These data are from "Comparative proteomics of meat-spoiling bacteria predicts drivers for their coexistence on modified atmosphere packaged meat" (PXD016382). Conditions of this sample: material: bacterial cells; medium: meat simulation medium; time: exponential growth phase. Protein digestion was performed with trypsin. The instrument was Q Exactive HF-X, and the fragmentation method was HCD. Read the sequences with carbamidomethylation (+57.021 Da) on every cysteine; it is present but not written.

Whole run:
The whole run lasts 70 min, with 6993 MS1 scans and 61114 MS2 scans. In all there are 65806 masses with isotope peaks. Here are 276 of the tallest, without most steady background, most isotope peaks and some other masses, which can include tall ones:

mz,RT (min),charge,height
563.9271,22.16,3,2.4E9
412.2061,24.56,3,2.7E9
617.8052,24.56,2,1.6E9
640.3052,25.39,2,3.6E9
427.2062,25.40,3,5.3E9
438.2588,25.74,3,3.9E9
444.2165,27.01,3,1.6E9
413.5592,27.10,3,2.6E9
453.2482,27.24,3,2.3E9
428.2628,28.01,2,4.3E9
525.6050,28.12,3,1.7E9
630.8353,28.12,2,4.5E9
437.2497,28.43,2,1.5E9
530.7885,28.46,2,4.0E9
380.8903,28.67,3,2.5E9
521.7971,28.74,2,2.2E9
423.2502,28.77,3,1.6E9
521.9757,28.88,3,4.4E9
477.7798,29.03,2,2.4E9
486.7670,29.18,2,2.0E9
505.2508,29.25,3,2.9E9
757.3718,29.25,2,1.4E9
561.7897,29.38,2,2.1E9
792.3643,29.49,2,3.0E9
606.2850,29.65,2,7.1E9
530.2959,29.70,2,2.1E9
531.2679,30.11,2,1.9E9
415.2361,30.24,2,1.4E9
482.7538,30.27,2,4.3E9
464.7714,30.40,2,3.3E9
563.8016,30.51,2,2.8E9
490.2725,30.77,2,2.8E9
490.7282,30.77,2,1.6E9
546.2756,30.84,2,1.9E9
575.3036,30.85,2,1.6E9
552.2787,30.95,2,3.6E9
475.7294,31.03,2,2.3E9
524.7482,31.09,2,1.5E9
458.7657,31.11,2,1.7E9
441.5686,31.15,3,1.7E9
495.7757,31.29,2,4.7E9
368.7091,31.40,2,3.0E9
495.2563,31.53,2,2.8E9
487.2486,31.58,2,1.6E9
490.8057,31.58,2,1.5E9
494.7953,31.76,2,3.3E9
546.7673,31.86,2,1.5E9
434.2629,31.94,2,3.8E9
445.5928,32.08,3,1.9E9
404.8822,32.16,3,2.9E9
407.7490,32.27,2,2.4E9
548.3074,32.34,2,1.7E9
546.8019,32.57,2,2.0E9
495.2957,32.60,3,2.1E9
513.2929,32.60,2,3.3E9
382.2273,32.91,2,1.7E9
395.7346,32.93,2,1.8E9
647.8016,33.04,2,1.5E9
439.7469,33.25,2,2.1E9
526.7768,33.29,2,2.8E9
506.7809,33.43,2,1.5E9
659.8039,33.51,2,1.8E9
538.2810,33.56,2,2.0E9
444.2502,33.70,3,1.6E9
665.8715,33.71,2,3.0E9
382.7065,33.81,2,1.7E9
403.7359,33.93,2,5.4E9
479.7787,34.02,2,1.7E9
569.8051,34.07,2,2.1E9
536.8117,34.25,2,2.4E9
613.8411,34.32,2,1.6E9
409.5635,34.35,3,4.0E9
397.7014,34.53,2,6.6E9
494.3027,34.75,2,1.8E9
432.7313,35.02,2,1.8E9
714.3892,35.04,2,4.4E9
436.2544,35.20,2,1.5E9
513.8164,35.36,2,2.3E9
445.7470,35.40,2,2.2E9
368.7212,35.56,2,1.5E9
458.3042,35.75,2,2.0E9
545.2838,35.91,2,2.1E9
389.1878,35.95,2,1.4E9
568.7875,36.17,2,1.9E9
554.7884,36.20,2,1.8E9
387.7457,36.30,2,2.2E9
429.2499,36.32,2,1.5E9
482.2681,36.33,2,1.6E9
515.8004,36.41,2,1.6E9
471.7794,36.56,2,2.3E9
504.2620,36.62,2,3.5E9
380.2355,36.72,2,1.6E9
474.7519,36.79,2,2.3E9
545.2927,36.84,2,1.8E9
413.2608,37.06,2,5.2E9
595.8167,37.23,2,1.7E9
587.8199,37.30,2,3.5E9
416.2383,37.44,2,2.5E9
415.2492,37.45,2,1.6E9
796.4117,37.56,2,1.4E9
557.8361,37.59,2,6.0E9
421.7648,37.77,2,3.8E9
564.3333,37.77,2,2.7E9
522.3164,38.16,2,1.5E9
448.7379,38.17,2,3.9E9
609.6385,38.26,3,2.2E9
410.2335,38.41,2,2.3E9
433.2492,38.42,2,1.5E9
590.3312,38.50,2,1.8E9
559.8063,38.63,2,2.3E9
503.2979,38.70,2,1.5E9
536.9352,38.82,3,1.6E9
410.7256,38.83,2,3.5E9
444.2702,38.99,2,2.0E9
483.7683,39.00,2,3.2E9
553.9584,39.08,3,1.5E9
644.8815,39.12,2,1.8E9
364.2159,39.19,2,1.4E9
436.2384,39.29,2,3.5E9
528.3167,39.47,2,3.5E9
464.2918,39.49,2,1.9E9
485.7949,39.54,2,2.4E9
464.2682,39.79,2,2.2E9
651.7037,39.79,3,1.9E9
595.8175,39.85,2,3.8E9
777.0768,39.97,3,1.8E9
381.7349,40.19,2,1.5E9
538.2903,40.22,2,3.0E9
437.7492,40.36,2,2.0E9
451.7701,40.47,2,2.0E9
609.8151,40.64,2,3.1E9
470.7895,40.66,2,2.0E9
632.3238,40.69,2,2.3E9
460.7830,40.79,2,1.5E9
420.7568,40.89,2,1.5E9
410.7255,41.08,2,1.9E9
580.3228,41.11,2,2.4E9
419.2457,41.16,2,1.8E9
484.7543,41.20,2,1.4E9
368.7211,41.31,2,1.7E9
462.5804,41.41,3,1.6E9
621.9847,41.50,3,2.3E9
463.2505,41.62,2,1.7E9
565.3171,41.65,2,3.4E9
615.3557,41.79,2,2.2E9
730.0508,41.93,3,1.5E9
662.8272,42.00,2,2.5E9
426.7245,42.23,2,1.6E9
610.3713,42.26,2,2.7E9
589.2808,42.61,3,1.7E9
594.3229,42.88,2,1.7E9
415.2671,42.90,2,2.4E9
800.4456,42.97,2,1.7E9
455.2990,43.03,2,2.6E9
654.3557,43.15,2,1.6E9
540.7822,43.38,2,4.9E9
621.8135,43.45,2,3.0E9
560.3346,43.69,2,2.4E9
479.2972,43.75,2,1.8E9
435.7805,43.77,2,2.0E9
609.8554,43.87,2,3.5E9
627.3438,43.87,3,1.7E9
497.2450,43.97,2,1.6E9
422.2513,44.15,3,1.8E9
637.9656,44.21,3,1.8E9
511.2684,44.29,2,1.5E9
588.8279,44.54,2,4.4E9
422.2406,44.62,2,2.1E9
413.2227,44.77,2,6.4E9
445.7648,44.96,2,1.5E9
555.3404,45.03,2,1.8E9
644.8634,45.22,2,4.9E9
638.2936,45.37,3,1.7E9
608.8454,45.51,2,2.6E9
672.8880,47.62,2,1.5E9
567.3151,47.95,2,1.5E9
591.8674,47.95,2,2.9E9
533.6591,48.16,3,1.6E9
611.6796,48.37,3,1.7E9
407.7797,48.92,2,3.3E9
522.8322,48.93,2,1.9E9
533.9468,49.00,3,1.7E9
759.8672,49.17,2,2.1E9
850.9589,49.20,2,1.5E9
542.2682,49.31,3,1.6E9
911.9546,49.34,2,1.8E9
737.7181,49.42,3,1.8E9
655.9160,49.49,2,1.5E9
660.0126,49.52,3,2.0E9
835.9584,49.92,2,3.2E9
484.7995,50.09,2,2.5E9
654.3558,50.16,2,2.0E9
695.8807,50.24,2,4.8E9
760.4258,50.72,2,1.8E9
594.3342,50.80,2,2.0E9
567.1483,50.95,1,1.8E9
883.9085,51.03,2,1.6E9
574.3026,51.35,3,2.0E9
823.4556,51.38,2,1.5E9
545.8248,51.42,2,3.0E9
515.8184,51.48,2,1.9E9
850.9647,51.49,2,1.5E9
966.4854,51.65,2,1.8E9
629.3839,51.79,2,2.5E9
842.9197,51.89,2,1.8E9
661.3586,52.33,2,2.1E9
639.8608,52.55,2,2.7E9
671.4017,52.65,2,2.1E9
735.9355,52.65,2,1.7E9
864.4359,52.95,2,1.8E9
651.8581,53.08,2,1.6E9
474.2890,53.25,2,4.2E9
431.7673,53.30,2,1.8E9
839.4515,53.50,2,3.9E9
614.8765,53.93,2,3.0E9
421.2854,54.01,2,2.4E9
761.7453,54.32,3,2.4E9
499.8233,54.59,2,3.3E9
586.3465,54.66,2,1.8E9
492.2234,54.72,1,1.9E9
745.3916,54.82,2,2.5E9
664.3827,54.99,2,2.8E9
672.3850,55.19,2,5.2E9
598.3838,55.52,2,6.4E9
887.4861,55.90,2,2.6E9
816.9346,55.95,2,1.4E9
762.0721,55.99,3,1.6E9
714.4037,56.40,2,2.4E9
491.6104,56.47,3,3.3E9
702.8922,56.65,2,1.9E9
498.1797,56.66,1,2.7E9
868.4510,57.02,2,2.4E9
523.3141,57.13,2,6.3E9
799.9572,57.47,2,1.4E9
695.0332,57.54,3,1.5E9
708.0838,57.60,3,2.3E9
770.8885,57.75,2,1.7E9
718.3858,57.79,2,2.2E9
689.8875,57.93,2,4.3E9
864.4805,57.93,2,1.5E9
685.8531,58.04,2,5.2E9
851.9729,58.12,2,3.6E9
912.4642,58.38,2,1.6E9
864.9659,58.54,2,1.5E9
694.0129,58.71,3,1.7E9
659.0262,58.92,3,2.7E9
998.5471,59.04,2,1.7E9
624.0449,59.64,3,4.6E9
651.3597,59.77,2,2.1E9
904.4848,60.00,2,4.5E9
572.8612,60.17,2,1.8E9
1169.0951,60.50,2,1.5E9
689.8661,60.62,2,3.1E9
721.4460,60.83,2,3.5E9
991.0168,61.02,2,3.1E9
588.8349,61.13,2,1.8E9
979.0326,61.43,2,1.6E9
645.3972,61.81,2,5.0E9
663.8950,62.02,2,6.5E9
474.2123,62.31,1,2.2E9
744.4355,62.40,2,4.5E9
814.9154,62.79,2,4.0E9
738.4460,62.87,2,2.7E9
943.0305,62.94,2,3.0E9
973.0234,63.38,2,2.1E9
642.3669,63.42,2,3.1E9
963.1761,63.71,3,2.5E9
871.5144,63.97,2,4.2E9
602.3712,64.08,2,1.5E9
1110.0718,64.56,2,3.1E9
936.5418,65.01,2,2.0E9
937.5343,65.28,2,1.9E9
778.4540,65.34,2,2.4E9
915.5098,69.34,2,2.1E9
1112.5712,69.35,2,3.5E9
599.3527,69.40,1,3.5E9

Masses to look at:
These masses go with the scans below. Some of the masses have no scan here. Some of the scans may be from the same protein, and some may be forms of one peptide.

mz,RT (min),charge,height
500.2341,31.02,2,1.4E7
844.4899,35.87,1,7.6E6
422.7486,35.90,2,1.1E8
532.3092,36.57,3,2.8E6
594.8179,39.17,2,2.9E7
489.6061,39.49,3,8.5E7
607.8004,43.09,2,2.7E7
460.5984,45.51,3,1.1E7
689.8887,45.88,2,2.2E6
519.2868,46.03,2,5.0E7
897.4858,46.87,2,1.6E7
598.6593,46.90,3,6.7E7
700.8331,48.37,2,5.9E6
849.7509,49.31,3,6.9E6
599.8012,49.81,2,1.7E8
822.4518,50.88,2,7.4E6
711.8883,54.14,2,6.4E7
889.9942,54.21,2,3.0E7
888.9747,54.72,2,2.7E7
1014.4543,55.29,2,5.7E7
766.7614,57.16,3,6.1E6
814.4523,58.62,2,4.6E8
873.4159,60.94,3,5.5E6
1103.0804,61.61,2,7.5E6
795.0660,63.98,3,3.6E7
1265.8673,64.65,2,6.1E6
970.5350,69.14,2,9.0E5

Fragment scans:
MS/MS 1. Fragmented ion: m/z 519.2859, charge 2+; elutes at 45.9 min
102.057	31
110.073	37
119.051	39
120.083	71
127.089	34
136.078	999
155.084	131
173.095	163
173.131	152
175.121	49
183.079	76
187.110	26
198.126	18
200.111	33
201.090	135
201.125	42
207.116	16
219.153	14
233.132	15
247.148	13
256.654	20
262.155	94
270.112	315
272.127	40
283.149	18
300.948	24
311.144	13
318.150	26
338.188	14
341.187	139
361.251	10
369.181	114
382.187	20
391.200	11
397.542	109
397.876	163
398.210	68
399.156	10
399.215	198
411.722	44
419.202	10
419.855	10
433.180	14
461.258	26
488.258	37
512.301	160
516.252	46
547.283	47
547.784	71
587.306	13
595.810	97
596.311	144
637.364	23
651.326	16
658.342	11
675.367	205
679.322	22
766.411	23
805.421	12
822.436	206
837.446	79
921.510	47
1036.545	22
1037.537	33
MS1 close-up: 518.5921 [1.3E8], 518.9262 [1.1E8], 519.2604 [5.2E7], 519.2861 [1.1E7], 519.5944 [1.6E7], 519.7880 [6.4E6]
Match: SIAEFETLK
Confidence in the match: 0.45
Lower-ranked matches: SLAEFETLK - 0.45
Labelled peaks (top candidate): 173.13 is a2, 837.45 is y7, 120.08 is immonium F, 201.13 is b2, 102.06 is immonium E, 637.36 is y5, 766.41 is y6, 361.25 is y3

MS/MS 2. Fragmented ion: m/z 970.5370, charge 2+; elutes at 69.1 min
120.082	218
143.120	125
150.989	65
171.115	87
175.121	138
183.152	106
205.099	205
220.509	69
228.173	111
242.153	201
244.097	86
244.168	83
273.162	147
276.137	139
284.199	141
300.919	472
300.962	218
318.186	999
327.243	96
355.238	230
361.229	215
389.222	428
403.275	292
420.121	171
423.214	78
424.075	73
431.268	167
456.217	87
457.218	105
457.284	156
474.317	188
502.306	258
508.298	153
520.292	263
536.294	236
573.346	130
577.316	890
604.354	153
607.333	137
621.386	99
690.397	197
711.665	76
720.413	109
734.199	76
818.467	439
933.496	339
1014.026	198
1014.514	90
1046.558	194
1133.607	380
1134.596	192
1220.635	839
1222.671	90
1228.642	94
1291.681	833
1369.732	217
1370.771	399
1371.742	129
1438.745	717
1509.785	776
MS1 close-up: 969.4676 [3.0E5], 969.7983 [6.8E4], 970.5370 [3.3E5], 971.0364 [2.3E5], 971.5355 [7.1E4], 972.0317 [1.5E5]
Match: FGLIAFASSLDQIGPFTR
Confidence in the match: 0.90
Labelled peaks: 318.19 is b3, 577.32 is y5, 1220.64 is y11, 1291.68 is y12, 1509.79 is y14, 1438.75 is y13, 818.47 is y7, 1133.61 is y10, 933.50 is y8, 403.28 is a4, 520.29 is y4, 502.31 is b5, 355.24 is internal GLIA, 120.08 is immonium F, 205.10 is b2, 242.15 is internal QI, 690.40 is y6, 1046.56 is y9, 431.27 is b4, 284.20 is internal GLI, 175.12 is y1, 143.12 is internal GL-CO, 720.41 is b7, 171.12 is internal GL, 244.10 is internal DQ

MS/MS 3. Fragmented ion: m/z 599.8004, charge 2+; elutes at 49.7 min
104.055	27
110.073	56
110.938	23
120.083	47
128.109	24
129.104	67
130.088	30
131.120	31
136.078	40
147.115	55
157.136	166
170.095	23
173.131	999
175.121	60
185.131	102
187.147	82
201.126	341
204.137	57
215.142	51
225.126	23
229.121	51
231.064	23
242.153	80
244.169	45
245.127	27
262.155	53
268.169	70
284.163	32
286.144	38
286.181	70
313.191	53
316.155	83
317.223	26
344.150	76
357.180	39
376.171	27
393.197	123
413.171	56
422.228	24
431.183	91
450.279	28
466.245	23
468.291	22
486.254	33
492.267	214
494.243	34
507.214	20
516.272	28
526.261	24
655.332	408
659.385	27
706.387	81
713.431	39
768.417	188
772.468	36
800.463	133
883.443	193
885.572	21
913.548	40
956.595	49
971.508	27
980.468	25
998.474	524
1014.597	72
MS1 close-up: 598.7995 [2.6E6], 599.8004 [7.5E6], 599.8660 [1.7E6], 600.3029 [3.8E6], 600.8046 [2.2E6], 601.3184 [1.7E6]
Match: SLDDLYVMSR
Confidence in the match: 0.99
Labelled peaks: 173.13 is a2, 998.47 is y8, 655.33 is y5, 201.13 is b2, 492.27 is y4, 883.44 is y7, 768.42 is y6, 393.20 is y3, 431.18 is b4, 316.16 is b3, 344.15 is internal LDD, 175.12 is y1, 413.17 is b4-H2O, 262.16 is y2, 229.12 is internal LD, 136.08 is immonium Y, 376.17 is y3-NH3, 104.06 is immonium M, 245.13 is y2-NH3, 980.47 is y8-H2O, 526.26 is b5-H2O, 231.06 is internal DD, 507.21 is internal DDLY
Another precursor seems to contribute: IQAIIVDQLGK, charge 2, m/z 599.37; its peaks: 147.12 is y1, 204.14 is y2, 242.15 is b2, 313.19 is b3, 317.22 is y3, 659.39 is y6, 772.47 is y7, 956.60 is y9

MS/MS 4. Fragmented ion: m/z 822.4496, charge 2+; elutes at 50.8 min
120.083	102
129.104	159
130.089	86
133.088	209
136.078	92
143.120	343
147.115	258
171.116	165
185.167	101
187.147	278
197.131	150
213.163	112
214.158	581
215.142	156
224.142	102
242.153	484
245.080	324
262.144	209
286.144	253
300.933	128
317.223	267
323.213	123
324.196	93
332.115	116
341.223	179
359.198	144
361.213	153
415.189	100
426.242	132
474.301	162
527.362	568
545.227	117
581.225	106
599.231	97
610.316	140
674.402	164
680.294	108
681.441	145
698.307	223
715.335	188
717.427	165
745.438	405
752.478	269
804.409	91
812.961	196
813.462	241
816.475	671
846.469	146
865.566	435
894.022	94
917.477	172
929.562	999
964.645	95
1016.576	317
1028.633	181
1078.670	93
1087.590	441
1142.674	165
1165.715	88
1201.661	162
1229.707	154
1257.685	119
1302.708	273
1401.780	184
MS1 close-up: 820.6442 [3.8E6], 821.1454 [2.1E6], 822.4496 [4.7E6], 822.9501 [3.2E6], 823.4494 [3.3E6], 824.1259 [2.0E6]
Match: GIDESNVLAAM[+15.9949]PIGIK
Confidence in the match: 0.99
Labelled peaks: 929.56 is y9, 816.48 is y8, 527.36 is y5, 865.57 is y9-CH4SO, 745.44 is y7, 143.12 is a2, 752.48 is y8-CH4SO, 317.22 is y3, 147.12 is y1, 286.14 is b3, 698.31 is b7-NH3, 715.34 is b7, 1028.63 is y10, 1142.67 is y11, 171.12 is b2, 674.40 is y6, 129.10 is y1-H2O, 1229.71 is y12, 681.44 is y7-CH4SO, 332.12 is internal DES, 415.19 is b4, 1078.67 is y11-CH4SO, 1165.72 is y12-CH4SO, 130.09 is y1-NH3
Another precursor seems to contribute: QIVTNAGLEGSVIVDK, charge 2, m/z 821.97; its peaks: 242.15 is b2, 262.14 is y2, 341.22 is b3, 361.21 is y3, 474.30 is y4, 717.43 is y7, 846.47 is y8, 1016.58 is y10, 1201.66 is y12, 1302.71 is y13, 1401.78 is y14

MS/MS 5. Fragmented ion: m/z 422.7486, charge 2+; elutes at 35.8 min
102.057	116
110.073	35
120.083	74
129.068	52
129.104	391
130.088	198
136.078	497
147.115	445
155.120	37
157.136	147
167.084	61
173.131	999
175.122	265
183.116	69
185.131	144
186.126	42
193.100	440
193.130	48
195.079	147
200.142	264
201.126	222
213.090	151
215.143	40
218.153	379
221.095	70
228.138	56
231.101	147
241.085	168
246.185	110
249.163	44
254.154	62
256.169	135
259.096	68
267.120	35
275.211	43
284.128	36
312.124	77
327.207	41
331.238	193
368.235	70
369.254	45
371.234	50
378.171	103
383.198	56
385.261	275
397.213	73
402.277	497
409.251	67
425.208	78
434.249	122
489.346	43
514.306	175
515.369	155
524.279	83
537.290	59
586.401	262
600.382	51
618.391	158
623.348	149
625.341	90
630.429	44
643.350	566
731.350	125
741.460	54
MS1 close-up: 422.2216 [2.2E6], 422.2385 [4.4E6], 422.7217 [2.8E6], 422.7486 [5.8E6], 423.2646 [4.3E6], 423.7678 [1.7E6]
Match: EEALALAK
Confidence in the match: 0.99
Labelled peaks: 402.28 is y4, 147.12 is y1, 129.10 is y1-H2O, 218.15 is y2, 200.14 is y2-H2O, 586.40 is y6, 201.13 is y2-NH3, 130.09 is y1-NH3, 331.24 is y3, 241.09 is b2-H2O, 231.10 is a2, 256.17 is internal ALA, 102.06 is a1, 425.21 is b4-H2O, 312.12 is b3-H2O, 259.10 is b2, 193.13 is y4-NH3++, 369.25 is internal ALAL

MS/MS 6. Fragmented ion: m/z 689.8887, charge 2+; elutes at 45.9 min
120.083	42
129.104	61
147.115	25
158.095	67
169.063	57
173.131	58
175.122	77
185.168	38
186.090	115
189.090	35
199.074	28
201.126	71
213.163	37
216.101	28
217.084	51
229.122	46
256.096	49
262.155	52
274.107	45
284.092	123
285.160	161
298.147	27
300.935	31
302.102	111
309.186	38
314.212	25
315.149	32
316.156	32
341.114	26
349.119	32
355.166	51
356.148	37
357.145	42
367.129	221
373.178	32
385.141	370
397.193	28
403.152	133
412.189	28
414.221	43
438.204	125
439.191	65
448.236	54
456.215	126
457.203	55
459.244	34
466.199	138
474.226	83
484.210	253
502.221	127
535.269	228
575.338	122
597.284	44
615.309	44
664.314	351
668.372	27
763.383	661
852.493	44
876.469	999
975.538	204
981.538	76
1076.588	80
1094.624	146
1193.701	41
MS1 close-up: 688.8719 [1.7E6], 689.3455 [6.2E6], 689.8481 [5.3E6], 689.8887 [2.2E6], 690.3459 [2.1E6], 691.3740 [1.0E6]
Match: NAVLEAIETYKK
Confidence in the match: 0.90
Labelled peaks: 285.16 is b3, 1094.62 is y9, 186.09 is b2, 981.54 is y8, 158.10 is a2, 129.10 is y1-H2O, 169.06 is b2-NH3, 852.49 is y7, 1193.70 is y10, 668.37 is y5, 147.12 is y1

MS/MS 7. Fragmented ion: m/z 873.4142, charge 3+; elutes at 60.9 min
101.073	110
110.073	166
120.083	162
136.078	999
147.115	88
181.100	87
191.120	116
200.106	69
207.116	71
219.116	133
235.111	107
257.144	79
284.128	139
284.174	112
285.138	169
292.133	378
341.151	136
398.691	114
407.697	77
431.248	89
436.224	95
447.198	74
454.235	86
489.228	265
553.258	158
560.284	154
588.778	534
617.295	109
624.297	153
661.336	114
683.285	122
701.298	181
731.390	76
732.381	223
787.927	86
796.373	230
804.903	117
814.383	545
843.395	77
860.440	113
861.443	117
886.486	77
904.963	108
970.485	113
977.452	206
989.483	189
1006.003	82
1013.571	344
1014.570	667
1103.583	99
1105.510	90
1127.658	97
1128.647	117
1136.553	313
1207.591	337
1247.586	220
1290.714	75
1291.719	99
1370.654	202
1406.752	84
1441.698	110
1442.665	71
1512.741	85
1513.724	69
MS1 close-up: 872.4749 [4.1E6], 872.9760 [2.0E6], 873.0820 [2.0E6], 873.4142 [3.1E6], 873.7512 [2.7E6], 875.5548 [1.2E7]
Match: HFDEATIYQAAYAFEQATEFHK as its M+1 isotope
Confidence in the match: 0.99
Labelled peaks: 136.08 is immonium Y, 814.38 is b7, 588.78 is b10++, 292.13 is internal YQ, 1207.59 is y10, 1136.55 is y9, 489.23 is b8++, 796.37 is b7-H2O, 732.38 is y6, 1247.59 is b11, 977.45 is b8, 1370.65 is y11, 989.48 is y8, 701.30 is b6, 285.14 is b2, 110.07 is immonium H, 120.08 is immonium F, 553.26 is b9++, 560.28 is y4, 624.30 is b11++, 219.12 is internal AF, 683.29 is b6-H2O, 861.44 is y7 isotope, 191.12 is internal AF-CO, 661.34 is y5, 398.69 is b7-H2O++, 860.44 is y7, 284.17 is y2, 101.07 is immonium Q, 1441.70 is y12, 235.11 is internal AY, 1105.51 is b9, 431.25 is y3, 147.12 is y1, 1512.74 is y13, 257.14 is a2, 407.70 is b7++, 207.12 is internal AY-CO, 200.11 is internal QA

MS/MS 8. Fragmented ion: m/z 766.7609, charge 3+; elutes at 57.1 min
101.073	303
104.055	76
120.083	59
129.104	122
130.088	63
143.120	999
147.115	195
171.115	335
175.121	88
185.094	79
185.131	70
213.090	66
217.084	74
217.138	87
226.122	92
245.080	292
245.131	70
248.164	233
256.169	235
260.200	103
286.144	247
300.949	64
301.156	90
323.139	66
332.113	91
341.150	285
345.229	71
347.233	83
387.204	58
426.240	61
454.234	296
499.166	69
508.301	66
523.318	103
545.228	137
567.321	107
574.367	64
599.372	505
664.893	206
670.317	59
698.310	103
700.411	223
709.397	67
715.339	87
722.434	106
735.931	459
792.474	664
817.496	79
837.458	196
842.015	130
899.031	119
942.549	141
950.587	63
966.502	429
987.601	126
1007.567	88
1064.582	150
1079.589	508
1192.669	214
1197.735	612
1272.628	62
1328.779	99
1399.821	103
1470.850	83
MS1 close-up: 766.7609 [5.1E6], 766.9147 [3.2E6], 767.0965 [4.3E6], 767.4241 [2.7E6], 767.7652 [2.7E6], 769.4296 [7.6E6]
Compared with scan 4, this peptide measures about 654.38 Da heavier. The peaks in common include that scan's b2, b3, b7 and y1. Shifted by that mass: that scan's y6 to 1328.78 (y12 here), y7 to 1399.82 (y13 here), y8 to 1470.85 (y14 here).
Match: GIDESNVLAAMPIGIKDNIVTK
Confidence in the match: 0.99
Labelled peaks: 143.12 is a2, 792.47 is y15++, 1197.74 is y11, 599.37 is y11++, 735.93 is y14++, 171.12 is b2, 245.08 is internal DE, 286.14 is b3, 256.17 is internal LAA, 248.16 is y2, 700.41 is y13++, 664.89 is y12++, 147.12 is y1, 1064.58 is y20++, 942.55 is y18++, 842.02 is y16++, 987.60 is y9, 129.10 is y1-H2O, 899.03 is y17++, 698.31 is b7-NH3, 1399.82 is y13, 1328.78 is y12, 332.11 is internal DES, 301.16 is internal SNV, 715.34 is b7, 347.23 is y3, 1470.85 is y14, 817.50 is y7, 104.06 is immonium M, 217.08 is internal ES, 185.13 is internal LA, 574.37 is y5, 130.09 is y1-NH3

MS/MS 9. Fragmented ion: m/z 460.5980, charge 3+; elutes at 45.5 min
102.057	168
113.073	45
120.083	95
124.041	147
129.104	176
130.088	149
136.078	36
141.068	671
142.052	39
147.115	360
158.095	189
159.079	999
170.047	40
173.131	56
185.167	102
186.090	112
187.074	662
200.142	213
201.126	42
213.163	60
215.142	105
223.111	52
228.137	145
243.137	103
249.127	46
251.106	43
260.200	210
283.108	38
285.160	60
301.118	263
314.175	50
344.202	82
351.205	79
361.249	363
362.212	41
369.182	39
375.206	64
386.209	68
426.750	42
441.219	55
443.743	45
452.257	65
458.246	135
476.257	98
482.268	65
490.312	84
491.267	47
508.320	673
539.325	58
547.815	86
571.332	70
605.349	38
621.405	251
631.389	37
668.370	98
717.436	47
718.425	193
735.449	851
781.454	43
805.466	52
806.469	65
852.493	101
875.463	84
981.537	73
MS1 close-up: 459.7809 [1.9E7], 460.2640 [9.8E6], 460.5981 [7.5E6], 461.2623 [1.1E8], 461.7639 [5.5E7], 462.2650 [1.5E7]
Match: NAVLEAIETYKK as its M+1 isotope
Confidence in the match: 0.98
Labelled peaks: 147.12 is y1, 158.10 is a2, 129.10 is y1-H2O, 102.06 is immonium E, 130.09 is y1-NH3, 186.09 is b2, 852.49 is y7, 668.37 is y5, 547.82 is y9++, 981.54 is y8, 482.27 is y8-H2O++, 285.16 is b3, 539.33 is y4, 491.27 is y8++, 781.45 is y6, 426.75 is y7++, 136.08 is immonium Y

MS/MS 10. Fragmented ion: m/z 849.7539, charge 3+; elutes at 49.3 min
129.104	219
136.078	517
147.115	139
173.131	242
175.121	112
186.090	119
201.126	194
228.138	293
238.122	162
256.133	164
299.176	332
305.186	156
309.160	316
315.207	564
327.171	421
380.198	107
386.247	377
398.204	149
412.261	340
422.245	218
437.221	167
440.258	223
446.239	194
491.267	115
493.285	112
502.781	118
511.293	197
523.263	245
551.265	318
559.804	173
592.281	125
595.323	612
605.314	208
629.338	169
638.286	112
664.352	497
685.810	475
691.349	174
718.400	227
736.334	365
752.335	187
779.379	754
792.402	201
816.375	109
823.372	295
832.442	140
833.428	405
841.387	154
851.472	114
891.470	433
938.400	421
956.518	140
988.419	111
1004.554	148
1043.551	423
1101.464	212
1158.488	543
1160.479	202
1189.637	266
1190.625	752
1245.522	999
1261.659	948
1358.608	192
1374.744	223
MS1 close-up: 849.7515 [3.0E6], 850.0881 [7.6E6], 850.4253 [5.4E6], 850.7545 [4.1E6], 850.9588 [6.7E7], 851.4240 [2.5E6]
Match: TVKDNAYVLNAISGYDANDSMSAK
Confidence in the match: 0.99
Labelled peaks: 1245.52 is y12, 595.32 is b11++, 1158.49 is y11, 136.08 is immonium Y, 891.47 is b8, 938.40 is y9, 412.26 is internal LNAI, 299.18 is internal LNA, 823.37 is y8, 1189.64 is b11, 523.26 is y5, 173.13 is a2, 129.10 is y1-H2O, 1101.46 is y10, 792.40 is b7, 201.13 is b2, 446.24 is b8++, 1358.61 is y13, 752.34 is y7, 559.80 is b10++, 629.34 is b6, 305.19 is y3, 1004.55 is b9, 147.12 is y1, 502.78 is b9++, 638.29 is y6

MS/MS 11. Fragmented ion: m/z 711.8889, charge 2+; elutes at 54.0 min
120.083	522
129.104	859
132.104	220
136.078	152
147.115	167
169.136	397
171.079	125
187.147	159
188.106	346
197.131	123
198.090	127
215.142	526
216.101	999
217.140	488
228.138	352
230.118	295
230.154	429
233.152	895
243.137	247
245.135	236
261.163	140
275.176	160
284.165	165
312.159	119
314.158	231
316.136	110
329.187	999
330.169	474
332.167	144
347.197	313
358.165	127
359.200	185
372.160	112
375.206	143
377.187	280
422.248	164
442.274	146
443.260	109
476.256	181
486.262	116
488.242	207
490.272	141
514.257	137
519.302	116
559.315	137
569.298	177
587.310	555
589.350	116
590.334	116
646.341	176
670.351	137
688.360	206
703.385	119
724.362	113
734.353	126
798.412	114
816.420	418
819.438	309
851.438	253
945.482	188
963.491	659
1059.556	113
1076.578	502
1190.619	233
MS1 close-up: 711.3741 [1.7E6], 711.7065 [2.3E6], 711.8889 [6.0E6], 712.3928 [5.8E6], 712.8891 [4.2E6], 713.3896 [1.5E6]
Match: TKEEVTQFINTL
Confidence in the match: 0.99
Labelled peaks: 216.10 is internal NT, 329.19 is y3-H2O, 233.15 is y2, 963.49 is b8, 587.31 is b5, 215.14 is y2-H2O, 120.08 is immonium F, 1076.58 is b9, 330.17 is y3-NH3, 230.15 is b2, 816.42 is b7, 228.14 is internal IN, 188.11 is internal NT-CO, 347.20 is y3, 819.44 is y7-NH3, 230.12 is internal TQ, 377.19 is internal TQF, 1190.62 is b10, 132.10 is y1, 488.24 is b4, 688.36 is b6, 945.48 is b8-H2O, 359.20 is b3, 476.26 is internal VTQF, 569.30 is b5-H2O, 646.34 is b11++, 442.27 is y4-H2O, 375.21 is internal FIN, 490.27 is internal TQFI, 261.16 is internal FI, 559.32 is a5, 670.35 is b6-H2O, 198.09 is internal NT-H2O, 358.17 is internal EEV, 486.26 is internal KEEV, 798.41 is b7-H2O, 1059.56 is b9-NH3, 443.26 is y4-NH3

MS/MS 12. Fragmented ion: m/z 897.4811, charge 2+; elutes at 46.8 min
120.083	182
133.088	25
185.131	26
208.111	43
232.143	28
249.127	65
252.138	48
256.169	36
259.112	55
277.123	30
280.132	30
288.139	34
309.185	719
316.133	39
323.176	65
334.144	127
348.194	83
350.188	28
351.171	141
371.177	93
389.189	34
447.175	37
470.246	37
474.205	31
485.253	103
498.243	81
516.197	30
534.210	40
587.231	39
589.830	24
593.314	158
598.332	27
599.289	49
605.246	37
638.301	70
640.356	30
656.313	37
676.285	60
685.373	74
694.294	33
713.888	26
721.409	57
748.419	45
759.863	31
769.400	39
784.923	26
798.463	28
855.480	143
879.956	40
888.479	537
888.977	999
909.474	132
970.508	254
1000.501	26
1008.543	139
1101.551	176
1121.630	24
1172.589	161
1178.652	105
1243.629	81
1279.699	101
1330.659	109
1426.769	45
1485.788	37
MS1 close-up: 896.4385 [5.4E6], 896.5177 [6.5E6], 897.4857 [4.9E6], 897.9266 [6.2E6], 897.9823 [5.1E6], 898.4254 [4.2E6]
Match: QPAAFTGIVGMKPTYGR
Confidence in the match: 0.99
Labelled peaks: 888.98 is precursor-NH3++, 888.48 is precursor-H2O++, 120.08 is immonium F, 593.31 is y5, 351.17 is b4-NH3, 1008.54 is y9, 909.47 is y8, 1178.65 is y11, 1279.70 is y12, 498.24 is b5-NH3, 721.41 is y6, 599.29 is b6-NH3, 1426.77 is y13, 208.11 is b2-H2O, 769.40 is b8-NH3, 656.31 is b7-NH3, 640.36 is y12++, 280.13 is b3-NH3, 350.19 is b4-H2O, 232.14 is y2, 713.89 is y13++, 784.92 is y15++, 589.83 is y11++, 1121.63 is y10

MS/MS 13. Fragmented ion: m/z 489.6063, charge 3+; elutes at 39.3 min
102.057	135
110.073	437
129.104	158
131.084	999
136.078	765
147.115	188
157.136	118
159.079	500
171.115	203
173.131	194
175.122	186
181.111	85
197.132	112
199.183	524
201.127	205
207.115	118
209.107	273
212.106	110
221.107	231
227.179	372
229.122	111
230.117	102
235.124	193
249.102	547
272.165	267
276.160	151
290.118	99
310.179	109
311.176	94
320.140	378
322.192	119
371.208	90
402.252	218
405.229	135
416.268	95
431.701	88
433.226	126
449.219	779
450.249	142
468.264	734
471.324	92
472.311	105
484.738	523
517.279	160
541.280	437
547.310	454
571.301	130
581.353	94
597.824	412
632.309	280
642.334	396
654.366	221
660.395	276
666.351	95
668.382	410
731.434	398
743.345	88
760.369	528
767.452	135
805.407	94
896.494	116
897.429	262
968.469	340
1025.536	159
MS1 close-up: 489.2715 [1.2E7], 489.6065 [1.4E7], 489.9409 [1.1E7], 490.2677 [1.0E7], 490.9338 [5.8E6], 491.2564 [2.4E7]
Match: LGATVEEVSLPHSK
Confidence in the match: 0.99
Labelled peaks: 468.26 is y4, 110.07 is immonium H, 668.38 is y6, 171.12 is b2, 147.12 is y1, 1025.54 is y9, 129.10 is y1-H2O, 450.25 is y4-H2O, 102.06 is immonium E, 767.45 is y7, 896.49 is y8, 581.35 is y5, 371.21 is y3
Another precursor seems to contribute: SALLIAHQDDINR, charge 3, m/z 489.27; its peaks: 159.08 is b2, 175.12 is y1, 272.17 is b3, 402.25 is y3, 517.28 is y4, 632.31 is y5, 760.37 is y6, 897.43 is y7, 968.47 is y8

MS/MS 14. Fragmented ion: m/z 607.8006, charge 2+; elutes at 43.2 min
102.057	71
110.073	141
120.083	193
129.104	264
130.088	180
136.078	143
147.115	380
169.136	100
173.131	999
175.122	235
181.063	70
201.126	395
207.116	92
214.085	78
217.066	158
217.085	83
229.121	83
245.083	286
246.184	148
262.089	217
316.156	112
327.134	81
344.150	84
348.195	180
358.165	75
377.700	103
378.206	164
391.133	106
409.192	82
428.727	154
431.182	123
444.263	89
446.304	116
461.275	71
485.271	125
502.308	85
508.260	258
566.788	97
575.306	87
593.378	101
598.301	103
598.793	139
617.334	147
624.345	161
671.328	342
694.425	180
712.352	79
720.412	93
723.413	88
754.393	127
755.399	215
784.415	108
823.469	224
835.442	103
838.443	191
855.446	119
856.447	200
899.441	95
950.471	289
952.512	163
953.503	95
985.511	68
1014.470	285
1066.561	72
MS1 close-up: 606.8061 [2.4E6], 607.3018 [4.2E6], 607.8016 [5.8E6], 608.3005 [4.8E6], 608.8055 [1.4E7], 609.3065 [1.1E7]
Compared with scan 3, this peptide measures about 16.00 Da heavier. Recurring here: scan 3's b2, b3, b4 and y1. Moved by the same mass: scan 3's y3 to 409.19, y4 to 508.26, y5 to 671.33, y6 to 784.42, y7 to 899.44.
Match: SLDDLYVM[+15.9949]SR
Confidence in the match: 0.99
Labelled peaks: 173.13 is a2, 201.13 is b2, 671.33 is y5, 950.47 is y8-CH4SO, 1014.47 is y8, 508.26 is y4, 175.12 is y1, 136.08 is immonium Y, 598.79 is precursor-H2O++, 431.18 is b4, 316.16 is b3, 784.42 is y6, 835.44 is y7-CH4SO, 899.44 is y7, 720.41 is y6-CH4SO, 444.26 is y4-CH4SO, 344.15 is internal LDD, 409.19 is y3

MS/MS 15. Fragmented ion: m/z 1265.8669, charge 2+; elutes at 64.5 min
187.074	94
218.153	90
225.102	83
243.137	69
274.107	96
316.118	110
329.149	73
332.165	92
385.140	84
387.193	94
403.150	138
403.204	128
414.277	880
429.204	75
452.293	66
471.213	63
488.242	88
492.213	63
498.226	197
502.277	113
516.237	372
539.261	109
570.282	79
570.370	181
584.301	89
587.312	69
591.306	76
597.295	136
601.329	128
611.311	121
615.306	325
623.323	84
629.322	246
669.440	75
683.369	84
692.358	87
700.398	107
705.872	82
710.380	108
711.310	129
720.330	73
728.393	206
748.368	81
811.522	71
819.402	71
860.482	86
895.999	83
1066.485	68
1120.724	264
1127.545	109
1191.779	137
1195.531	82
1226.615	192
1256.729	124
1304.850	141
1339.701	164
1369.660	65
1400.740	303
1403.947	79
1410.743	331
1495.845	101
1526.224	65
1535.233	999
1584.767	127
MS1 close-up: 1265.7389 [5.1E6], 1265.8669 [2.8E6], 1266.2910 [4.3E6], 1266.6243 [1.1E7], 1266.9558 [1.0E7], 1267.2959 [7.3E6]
Match: no reliable match

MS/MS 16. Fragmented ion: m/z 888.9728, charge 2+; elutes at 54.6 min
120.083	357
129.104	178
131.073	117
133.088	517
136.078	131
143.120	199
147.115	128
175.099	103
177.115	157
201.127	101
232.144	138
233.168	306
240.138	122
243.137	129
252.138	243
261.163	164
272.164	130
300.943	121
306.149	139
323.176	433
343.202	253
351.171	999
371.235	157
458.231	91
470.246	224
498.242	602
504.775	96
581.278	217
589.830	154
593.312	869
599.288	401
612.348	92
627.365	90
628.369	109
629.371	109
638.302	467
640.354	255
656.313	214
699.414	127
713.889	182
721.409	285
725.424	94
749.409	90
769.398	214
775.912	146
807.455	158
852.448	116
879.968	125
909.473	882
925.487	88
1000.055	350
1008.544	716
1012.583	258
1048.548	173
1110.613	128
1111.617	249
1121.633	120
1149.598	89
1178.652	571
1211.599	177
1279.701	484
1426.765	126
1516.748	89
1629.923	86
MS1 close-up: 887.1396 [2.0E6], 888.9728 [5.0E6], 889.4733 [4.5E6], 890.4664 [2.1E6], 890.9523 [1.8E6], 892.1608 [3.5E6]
Compared with scan 12, this peptide measures about 17.02 Da lighter. Shared peaks include that scan's y9, y10, y11, y11++, y12, y12++, y13 and y13++.
Match: [-17.0265]-QPAAFTGIVGMKPTYGR
Confidence in the match: 0.99
Labelled peaks: 351.17 is b4, 909.47 is y8, 593.31 is y5, 1008.54 is y9, 498.24 is b5, 1178.65 is y11, 1279.70 is y12, 638.30 is b7-H2O, 323.18 is a4, 599.29 is b6, 120.08 is immonium F, 721.41 is y6, 640.35 is y12++, 252.14 is a3, 470.25 is a5, 581.28 is b6-H2O, 769.40 is b8, 656.31 is b7, 713.89 is y13++, 371.24 is internal TGIV, 589.83 is y11++, 306.15 is internal FTG, 232.14 is y2, 136.08 is immonium Y, 272.16 is internal TGI, 1426.77 is y13, 879.97 is precursor-H2O++, 240.14 is internal PAA, 1121.63 is y10, 852.45 is y7, 504.78 is y9++, 749.41 is y14++, 925.49 is b10

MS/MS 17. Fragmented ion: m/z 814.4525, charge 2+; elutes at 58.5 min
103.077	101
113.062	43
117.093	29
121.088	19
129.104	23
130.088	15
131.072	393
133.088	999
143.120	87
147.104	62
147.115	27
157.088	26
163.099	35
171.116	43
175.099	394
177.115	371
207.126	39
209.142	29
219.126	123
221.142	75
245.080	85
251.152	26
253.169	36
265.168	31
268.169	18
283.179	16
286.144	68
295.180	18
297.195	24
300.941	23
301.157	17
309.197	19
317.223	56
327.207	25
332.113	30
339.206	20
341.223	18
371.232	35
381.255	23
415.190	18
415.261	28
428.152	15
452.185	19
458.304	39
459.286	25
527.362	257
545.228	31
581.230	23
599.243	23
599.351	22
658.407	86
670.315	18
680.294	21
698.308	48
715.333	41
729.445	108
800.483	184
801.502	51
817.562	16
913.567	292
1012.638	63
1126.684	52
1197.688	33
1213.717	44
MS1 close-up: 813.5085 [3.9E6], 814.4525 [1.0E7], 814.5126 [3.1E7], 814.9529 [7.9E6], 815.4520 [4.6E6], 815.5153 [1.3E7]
Against scan 4, the neutral mass is about 15.99 Da lighter. Recurring here: that scan's b2, b3, b4, b7, y1, y3 and y5. Shifted by that mass: that scan's y6 to 658.41, y7 to 729.45, y8 to 800.48, y9 to 913.57, y10 to 1012.64.
Match: GIDESNVLAAMPIGIK
Confidence in the match: 0.99
Labelled peaks: 913.57 is y9, 527.36 is y5, 800.48 is y8, 729.45 is y7, 143.12 is a2, 658.41 is y6, 286.14 is b3, 1012.64 is y10, 317.22 is y3, 1126.68 is y11, 698.31 is b7-NH3, 1213.72 is y12, 171.12 is b2, 715.33 is b7, 332.11 is internal DES, 147.12 is y1, 327.21 is internal NVL, 599.24 is b6-NH3, 129.10 is y1-H2O, 381.26 is internal PIGI, 415.19 is b4, 268.17 is internal PIG, 301.16 is internal SNV, 130.09 is y1-NH3

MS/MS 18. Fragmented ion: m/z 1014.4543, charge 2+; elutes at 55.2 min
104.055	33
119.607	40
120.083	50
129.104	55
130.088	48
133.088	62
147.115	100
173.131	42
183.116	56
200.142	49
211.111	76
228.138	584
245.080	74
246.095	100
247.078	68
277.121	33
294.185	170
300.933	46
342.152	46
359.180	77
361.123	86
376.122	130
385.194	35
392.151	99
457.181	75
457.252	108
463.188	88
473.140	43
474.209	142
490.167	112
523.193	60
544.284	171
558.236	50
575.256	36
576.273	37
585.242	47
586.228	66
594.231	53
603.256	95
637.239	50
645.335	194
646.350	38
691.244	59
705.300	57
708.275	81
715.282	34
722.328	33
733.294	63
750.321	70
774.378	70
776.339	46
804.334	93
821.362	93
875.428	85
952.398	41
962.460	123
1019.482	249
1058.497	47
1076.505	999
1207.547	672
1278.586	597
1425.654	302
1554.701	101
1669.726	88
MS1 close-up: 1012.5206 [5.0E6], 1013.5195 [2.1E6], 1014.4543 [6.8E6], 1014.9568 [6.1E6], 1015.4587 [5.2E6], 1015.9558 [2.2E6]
Match: LNMDEFAMGGSTETSYFK
Confidence in the match: 0.99
Labelled peaks: 1076.51 is y10, 1207.55 is y11, 1278.59 is y12, 228.14 is b2, 1425.65 is y13, 1019.48 is y9, 645.34 is y5, 544.28 is y4, 294.19 is y2, 474.21 is b4, 376.12 is internal MDE, 962.46 is y8, 490.17 is internal NMDE, 457.25 is y3, 1554.70 is y14, 147.12 is y1, 246.10 is internal NM, 392.15 is internal DEF, 603.26 is b5, 804.33 is b7-NH3, 821.36 is b7, 1669.73 is y15, 463.19 is internal DEFA, 361.12 is internal NMD, 875.43 is y7, 359.18 is b3, 211.11 is b2-NH3, 457.18 is b4-NH3, 245.08 is internal DE, 750.32 is b6, 774.38 is y6, 247.08 is internal MD, 586.23 is b5-NH3, 733.29 is b6-NH3, 523.19 is internal MDEF, 129.10 is y1-H2O, 120.08 is immonium F, 200.14 is a2, 130.09 is y1-NH3, 585.24 is b5-H2O, 1058.50 is y10-H2O, 342.15 is b3-NH3, 952.40 is b8, 575.26 is a5, 104.06 is immonium M, 277.12 is internal EF, 722.33 is a6

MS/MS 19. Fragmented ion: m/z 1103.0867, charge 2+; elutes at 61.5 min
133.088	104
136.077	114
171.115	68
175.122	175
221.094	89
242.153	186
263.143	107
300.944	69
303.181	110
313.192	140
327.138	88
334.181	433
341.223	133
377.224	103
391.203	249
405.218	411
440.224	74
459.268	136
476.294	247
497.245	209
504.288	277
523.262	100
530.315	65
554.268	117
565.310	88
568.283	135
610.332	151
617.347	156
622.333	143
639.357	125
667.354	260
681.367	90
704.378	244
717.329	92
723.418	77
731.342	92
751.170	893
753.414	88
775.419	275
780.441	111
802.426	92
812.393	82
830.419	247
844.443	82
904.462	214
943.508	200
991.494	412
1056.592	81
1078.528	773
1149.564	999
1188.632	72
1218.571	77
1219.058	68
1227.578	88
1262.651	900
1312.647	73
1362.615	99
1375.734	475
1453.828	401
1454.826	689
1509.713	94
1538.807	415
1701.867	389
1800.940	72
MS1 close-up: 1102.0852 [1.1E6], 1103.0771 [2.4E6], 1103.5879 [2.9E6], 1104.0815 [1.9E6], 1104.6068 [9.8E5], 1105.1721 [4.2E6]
Match: YGIAVYYIIASSEASSNLQR
Confidence in the match: 0.90
Labelled peaks: 1149.56 is y11, 1262.65 is y12, 1078.53 is y10, 1375.73 is y13, 334.18 is b3, 1538.81 is y14, 991.49 is y9, 405.22 is b4, 1701.87 is y15, 504.29 is b5, 775.42 is y7, 667.35 is b6, 476.29 is a5, 830.42 is b7, 704.38 is y6, 904.46 is y8, 497.25 is internal AVYY, 943.51 is b8, 242.15 is internal LQ, 175.12 is y1, 617.35 is y5, 341.22 is internal GIAV, 639.36 is a6, 136.08 is immonium Y, 303.18 is y2, 263.14 is internal VY, 377.22 is a4, 802.43 is a7, 221.09 is b2, 327.14 is internal YY, 1056.59 is b9, 440.22 is internal YYI, 1800.94 is y16, 171.12 is internal GI, 530.32 is y4

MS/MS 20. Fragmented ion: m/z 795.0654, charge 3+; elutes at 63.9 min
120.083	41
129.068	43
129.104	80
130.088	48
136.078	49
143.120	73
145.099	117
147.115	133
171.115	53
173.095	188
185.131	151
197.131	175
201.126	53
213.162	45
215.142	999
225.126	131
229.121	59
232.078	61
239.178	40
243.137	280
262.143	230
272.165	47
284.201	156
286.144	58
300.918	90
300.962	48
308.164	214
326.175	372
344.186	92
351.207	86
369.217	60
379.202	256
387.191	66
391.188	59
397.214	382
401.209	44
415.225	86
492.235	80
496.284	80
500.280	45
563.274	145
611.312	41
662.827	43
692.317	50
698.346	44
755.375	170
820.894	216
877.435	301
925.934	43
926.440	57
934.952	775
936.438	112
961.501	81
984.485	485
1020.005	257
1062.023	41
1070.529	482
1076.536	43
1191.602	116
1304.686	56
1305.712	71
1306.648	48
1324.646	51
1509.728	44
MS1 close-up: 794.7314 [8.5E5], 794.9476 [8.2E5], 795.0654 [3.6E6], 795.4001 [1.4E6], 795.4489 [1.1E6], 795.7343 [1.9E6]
Match: EITAVDLMNATFDRIEATEDK as its M+1 isotope
Confidence in the match: 0.99
Labelled peaks: 215.14 is a2, 934.95 is y16++, 984.49 is y17++, 1070.53 is y19++, 397.21 is b4-H2O, 326.18 is b3-H2O, 877.44 is y15++, 243.14 is b2, 1020.01 is y18++, 262.14 is y2, 820.89 is y14++, 173.10 is internal TA, 755.38 is y13++, 563.27 is y5, 147.12 is y1, 225.13 is b2-H2O, 145.10 is internal TA-CO, 344.19 is b3, 415.23 is b4, 961.50 is y8, 492.24 is y4, 496.28 is b5-H2O, 129.10 is y1-H2O, 143.12 is internal AV-CO, 387.19 is internal TAVD, 229.12 is internal DL, 391.19 is y3, 286.14 is internal AVD, 926.44 is y16-NH3++, 201.13 is internal DL-CO, 171.12 is internal AV, 1324.65 is y11, 692.32 is y6, 130.09 is y1-NH3, 1306.65 is b12, 272.17 is internal TAV, 698.35 is y12++, 1509.73 is y13, 662.83 is y11++, 1076.54 is y9, 925.93 is y16-H2O++, 611.31 is b6-H2O, 1062.02 is y19-NH3++, 120.08 is immonium F

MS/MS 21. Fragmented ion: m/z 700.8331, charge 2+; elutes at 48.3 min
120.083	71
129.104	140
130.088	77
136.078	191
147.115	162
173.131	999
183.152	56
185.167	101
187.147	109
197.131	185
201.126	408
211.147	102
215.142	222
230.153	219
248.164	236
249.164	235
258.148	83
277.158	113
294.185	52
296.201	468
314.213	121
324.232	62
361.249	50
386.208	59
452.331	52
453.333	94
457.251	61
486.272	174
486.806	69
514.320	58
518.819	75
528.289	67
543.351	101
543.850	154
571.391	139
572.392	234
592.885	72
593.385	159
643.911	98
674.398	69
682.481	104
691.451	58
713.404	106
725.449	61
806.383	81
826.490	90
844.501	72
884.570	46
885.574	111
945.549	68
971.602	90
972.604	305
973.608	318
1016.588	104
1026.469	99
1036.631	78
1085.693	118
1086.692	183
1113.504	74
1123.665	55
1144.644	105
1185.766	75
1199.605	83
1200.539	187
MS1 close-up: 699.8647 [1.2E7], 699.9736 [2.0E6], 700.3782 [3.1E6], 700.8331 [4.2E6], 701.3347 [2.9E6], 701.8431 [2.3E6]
Match: SLSSGYYDAYFK
Confidence in the match: 0.99
Labelled peaks: 173.13 is a2, 201.13 is b2, 136.08 is immonium Y, 1200.54 is y10, 147.12 is y1, 129.10 is y1-H2O, 277.16 is y2-NH3, 1026.47 is y8, 806.38 is y6, 130.09 is y1-NH3, 1113.50 is y9, 120.08 is immonium F, 528.29 is y4, 457.25 is y3, 294.19 is y2

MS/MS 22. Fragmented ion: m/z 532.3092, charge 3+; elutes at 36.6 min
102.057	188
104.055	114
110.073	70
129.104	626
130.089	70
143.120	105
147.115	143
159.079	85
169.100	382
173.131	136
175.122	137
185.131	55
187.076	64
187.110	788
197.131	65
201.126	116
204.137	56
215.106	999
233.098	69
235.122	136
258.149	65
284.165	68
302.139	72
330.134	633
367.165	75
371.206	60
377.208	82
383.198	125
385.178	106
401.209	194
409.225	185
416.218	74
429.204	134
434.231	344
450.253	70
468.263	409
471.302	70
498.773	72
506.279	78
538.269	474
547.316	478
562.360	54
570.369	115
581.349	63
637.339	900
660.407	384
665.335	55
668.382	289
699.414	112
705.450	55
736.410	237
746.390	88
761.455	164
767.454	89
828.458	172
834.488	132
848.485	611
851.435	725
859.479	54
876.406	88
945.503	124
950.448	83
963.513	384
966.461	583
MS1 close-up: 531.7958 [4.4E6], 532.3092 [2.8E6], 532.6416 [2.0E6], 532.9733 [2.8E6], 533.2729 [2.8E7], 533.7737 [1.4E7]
Compared with scan 13, the neutral mass is about 128.11 Da heavier. The peaks in common include that scan's y1, y3, y4, y5, y6 and y7.
Match: KLGATVEEVSLPHSK
Confidence in the match: 0.90
Labelled peaks: 129.10 is y1-H2O, 468.26 is y4, 668.38 is y6, 102.06 is immonium E, 828.46 is b8, 147.12 is y1, 570.37 is b6, 699.41 is b7, 767.45 is y7, 110.07 is immonium H, 471.30 is b5, 130.09 is y1-NH3, 450.25 is y4-H2O, 581.35 is y5, 371.21 is y3
Another precursor seems to contribute: VDDVVEAYR, charge 2, m/z 533.27; its peaks: 175.12 is y1, 215.11 is b2, 330.13 is b3, 409.23 is y3, 429.20 is b4, 538.27 is y4, 637.34 is y5, 736.41 is y6, 851.44 is y7, 966.46 is y8

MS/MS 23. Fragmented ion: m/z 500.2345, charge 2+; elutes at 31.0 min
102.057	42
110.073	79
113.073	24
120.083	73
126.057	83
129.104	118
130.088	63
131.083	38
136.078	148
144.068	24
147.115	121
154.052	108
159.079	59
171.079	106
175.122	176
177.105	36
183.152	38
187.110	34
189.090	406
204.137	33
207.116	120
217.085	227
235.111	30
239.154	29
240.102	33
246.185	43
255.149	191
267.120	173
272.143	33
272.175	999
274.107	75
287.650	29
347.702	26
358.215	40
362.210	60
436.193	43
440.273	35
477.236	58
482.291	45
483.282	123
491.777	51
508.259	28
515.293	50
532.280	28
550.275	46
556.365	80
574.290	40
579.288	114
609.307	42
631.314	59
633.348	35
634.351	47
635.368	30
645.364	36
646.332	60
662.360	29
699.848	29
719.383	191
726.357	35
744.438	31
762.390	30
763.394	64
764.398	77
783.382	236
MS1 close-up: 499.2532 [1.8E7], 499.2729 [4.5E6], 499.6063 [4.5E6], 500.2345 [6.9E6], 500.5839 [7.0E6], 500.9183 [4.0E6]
Match: SEGFGM[+15.9949]EVK
Confidence in the match: 0.99
Labelled peaks: 189.09 is a2, 783.38 is y7, 217.09 is b2, 719.38 is y7-CH4SO, 147.12 is y1, 129.10 is y1-H2O, 579.29 is y5, 274.11 is b3, 120.08 is immonium F, 130.09 is y1-NH3, 515.29 is y5-CH4SO, 246.19 is y2, 102.06 is immonium E, 726.36 is y6, 662.36 is y6-CH4SO

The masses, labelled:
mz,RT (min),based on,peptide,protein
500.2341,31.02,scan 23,SEGFGM[+15.9949]EVK,gatA
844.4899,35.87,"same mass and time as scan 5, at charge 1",EEALALAK,gatA
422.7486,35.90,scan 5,EEALALAK,gatA
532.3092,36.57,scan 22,KLGATVEEVSLPHSK,gatA
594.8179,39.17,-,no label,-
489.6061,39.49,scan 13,LGATVEEVSLPHSK,gatA
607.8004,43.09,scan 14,SLDDLYVM[+15.9949]SR,gatA
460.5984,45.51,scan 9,NAVLEAIETYKK as its M+1 isotope,gatA
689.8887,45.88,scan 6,NAVLEAIETYKK,gatA
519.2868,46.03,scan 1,SIAEFETLK (I or L uncertain),Thioredoxin family protein (A0AAW8RDD9)
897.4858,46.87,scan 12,QPAAFTGIVGMKPTYGR,gatA
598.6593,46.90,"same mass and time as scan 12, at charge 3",QPAAFTGIVGMKPTYGR,gatA
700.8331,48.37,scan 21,SLSSGYYDAYFK,gatA
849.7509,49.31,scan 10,TVKDNAYVLNAISGYDANDSMSAK,gatA
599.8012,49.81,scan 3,SLDDLYVMSR,gatA
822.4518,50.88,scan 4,GIDESNVLAAM[+15.9949]PIGIK,gatA
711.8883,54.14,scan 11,TKEEVTQFINTL,Thioredoxin family protein (A0AAW8RDD9)
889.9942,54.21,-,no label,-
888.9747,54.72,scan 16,[-17.0265]-QPAAFTGIVGMKPTYGR,gatA
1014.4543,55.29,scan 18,LNMDEFAMGGSTETSYFK,gatA
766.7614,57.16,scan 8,GIDESNVLAAMPIGIKDNIVTK,gatA
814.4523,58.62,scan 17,GIDESNVLAAMPIGIK,gatA
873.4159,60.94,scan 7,HFDEATIYQAAYAFEQATEFHK as its M+1 isotope,gatA
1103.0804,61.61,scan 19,YGIAVYYIIASSEASSNLQR,gatA
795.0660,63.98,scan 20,EITAVDLMNATFDRIEATEDK as its M+1 isotope,gatA
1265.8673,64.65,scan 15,no label,-
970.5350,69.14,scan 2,FGLIAFASSLDQIGPFTR,gatA

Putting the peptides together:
- Scans 1 and 11: 2 peptides of Thioredoxin family protein (MX635_07410, A0AAW8RDD9). These scans cover residues 6-14 and 92-103 of its 103 residues.
- Scans 2, 3, 4, 5, 6, 7, 8, 9, 10, 12, 13, 14, 16, 17, 18, 19, 20, 21, 22 and 23: 16 peptides of Glutamyl-tRNA(Gln) amidotransferase subunit A (gatA, A0A5F0MIG2). These scans cover residues 19-39, 49-56, 62-83, 120-137, 179-195, 199-240, 276-321, 336-354, 363-374 and 457-478 of its 483 residues.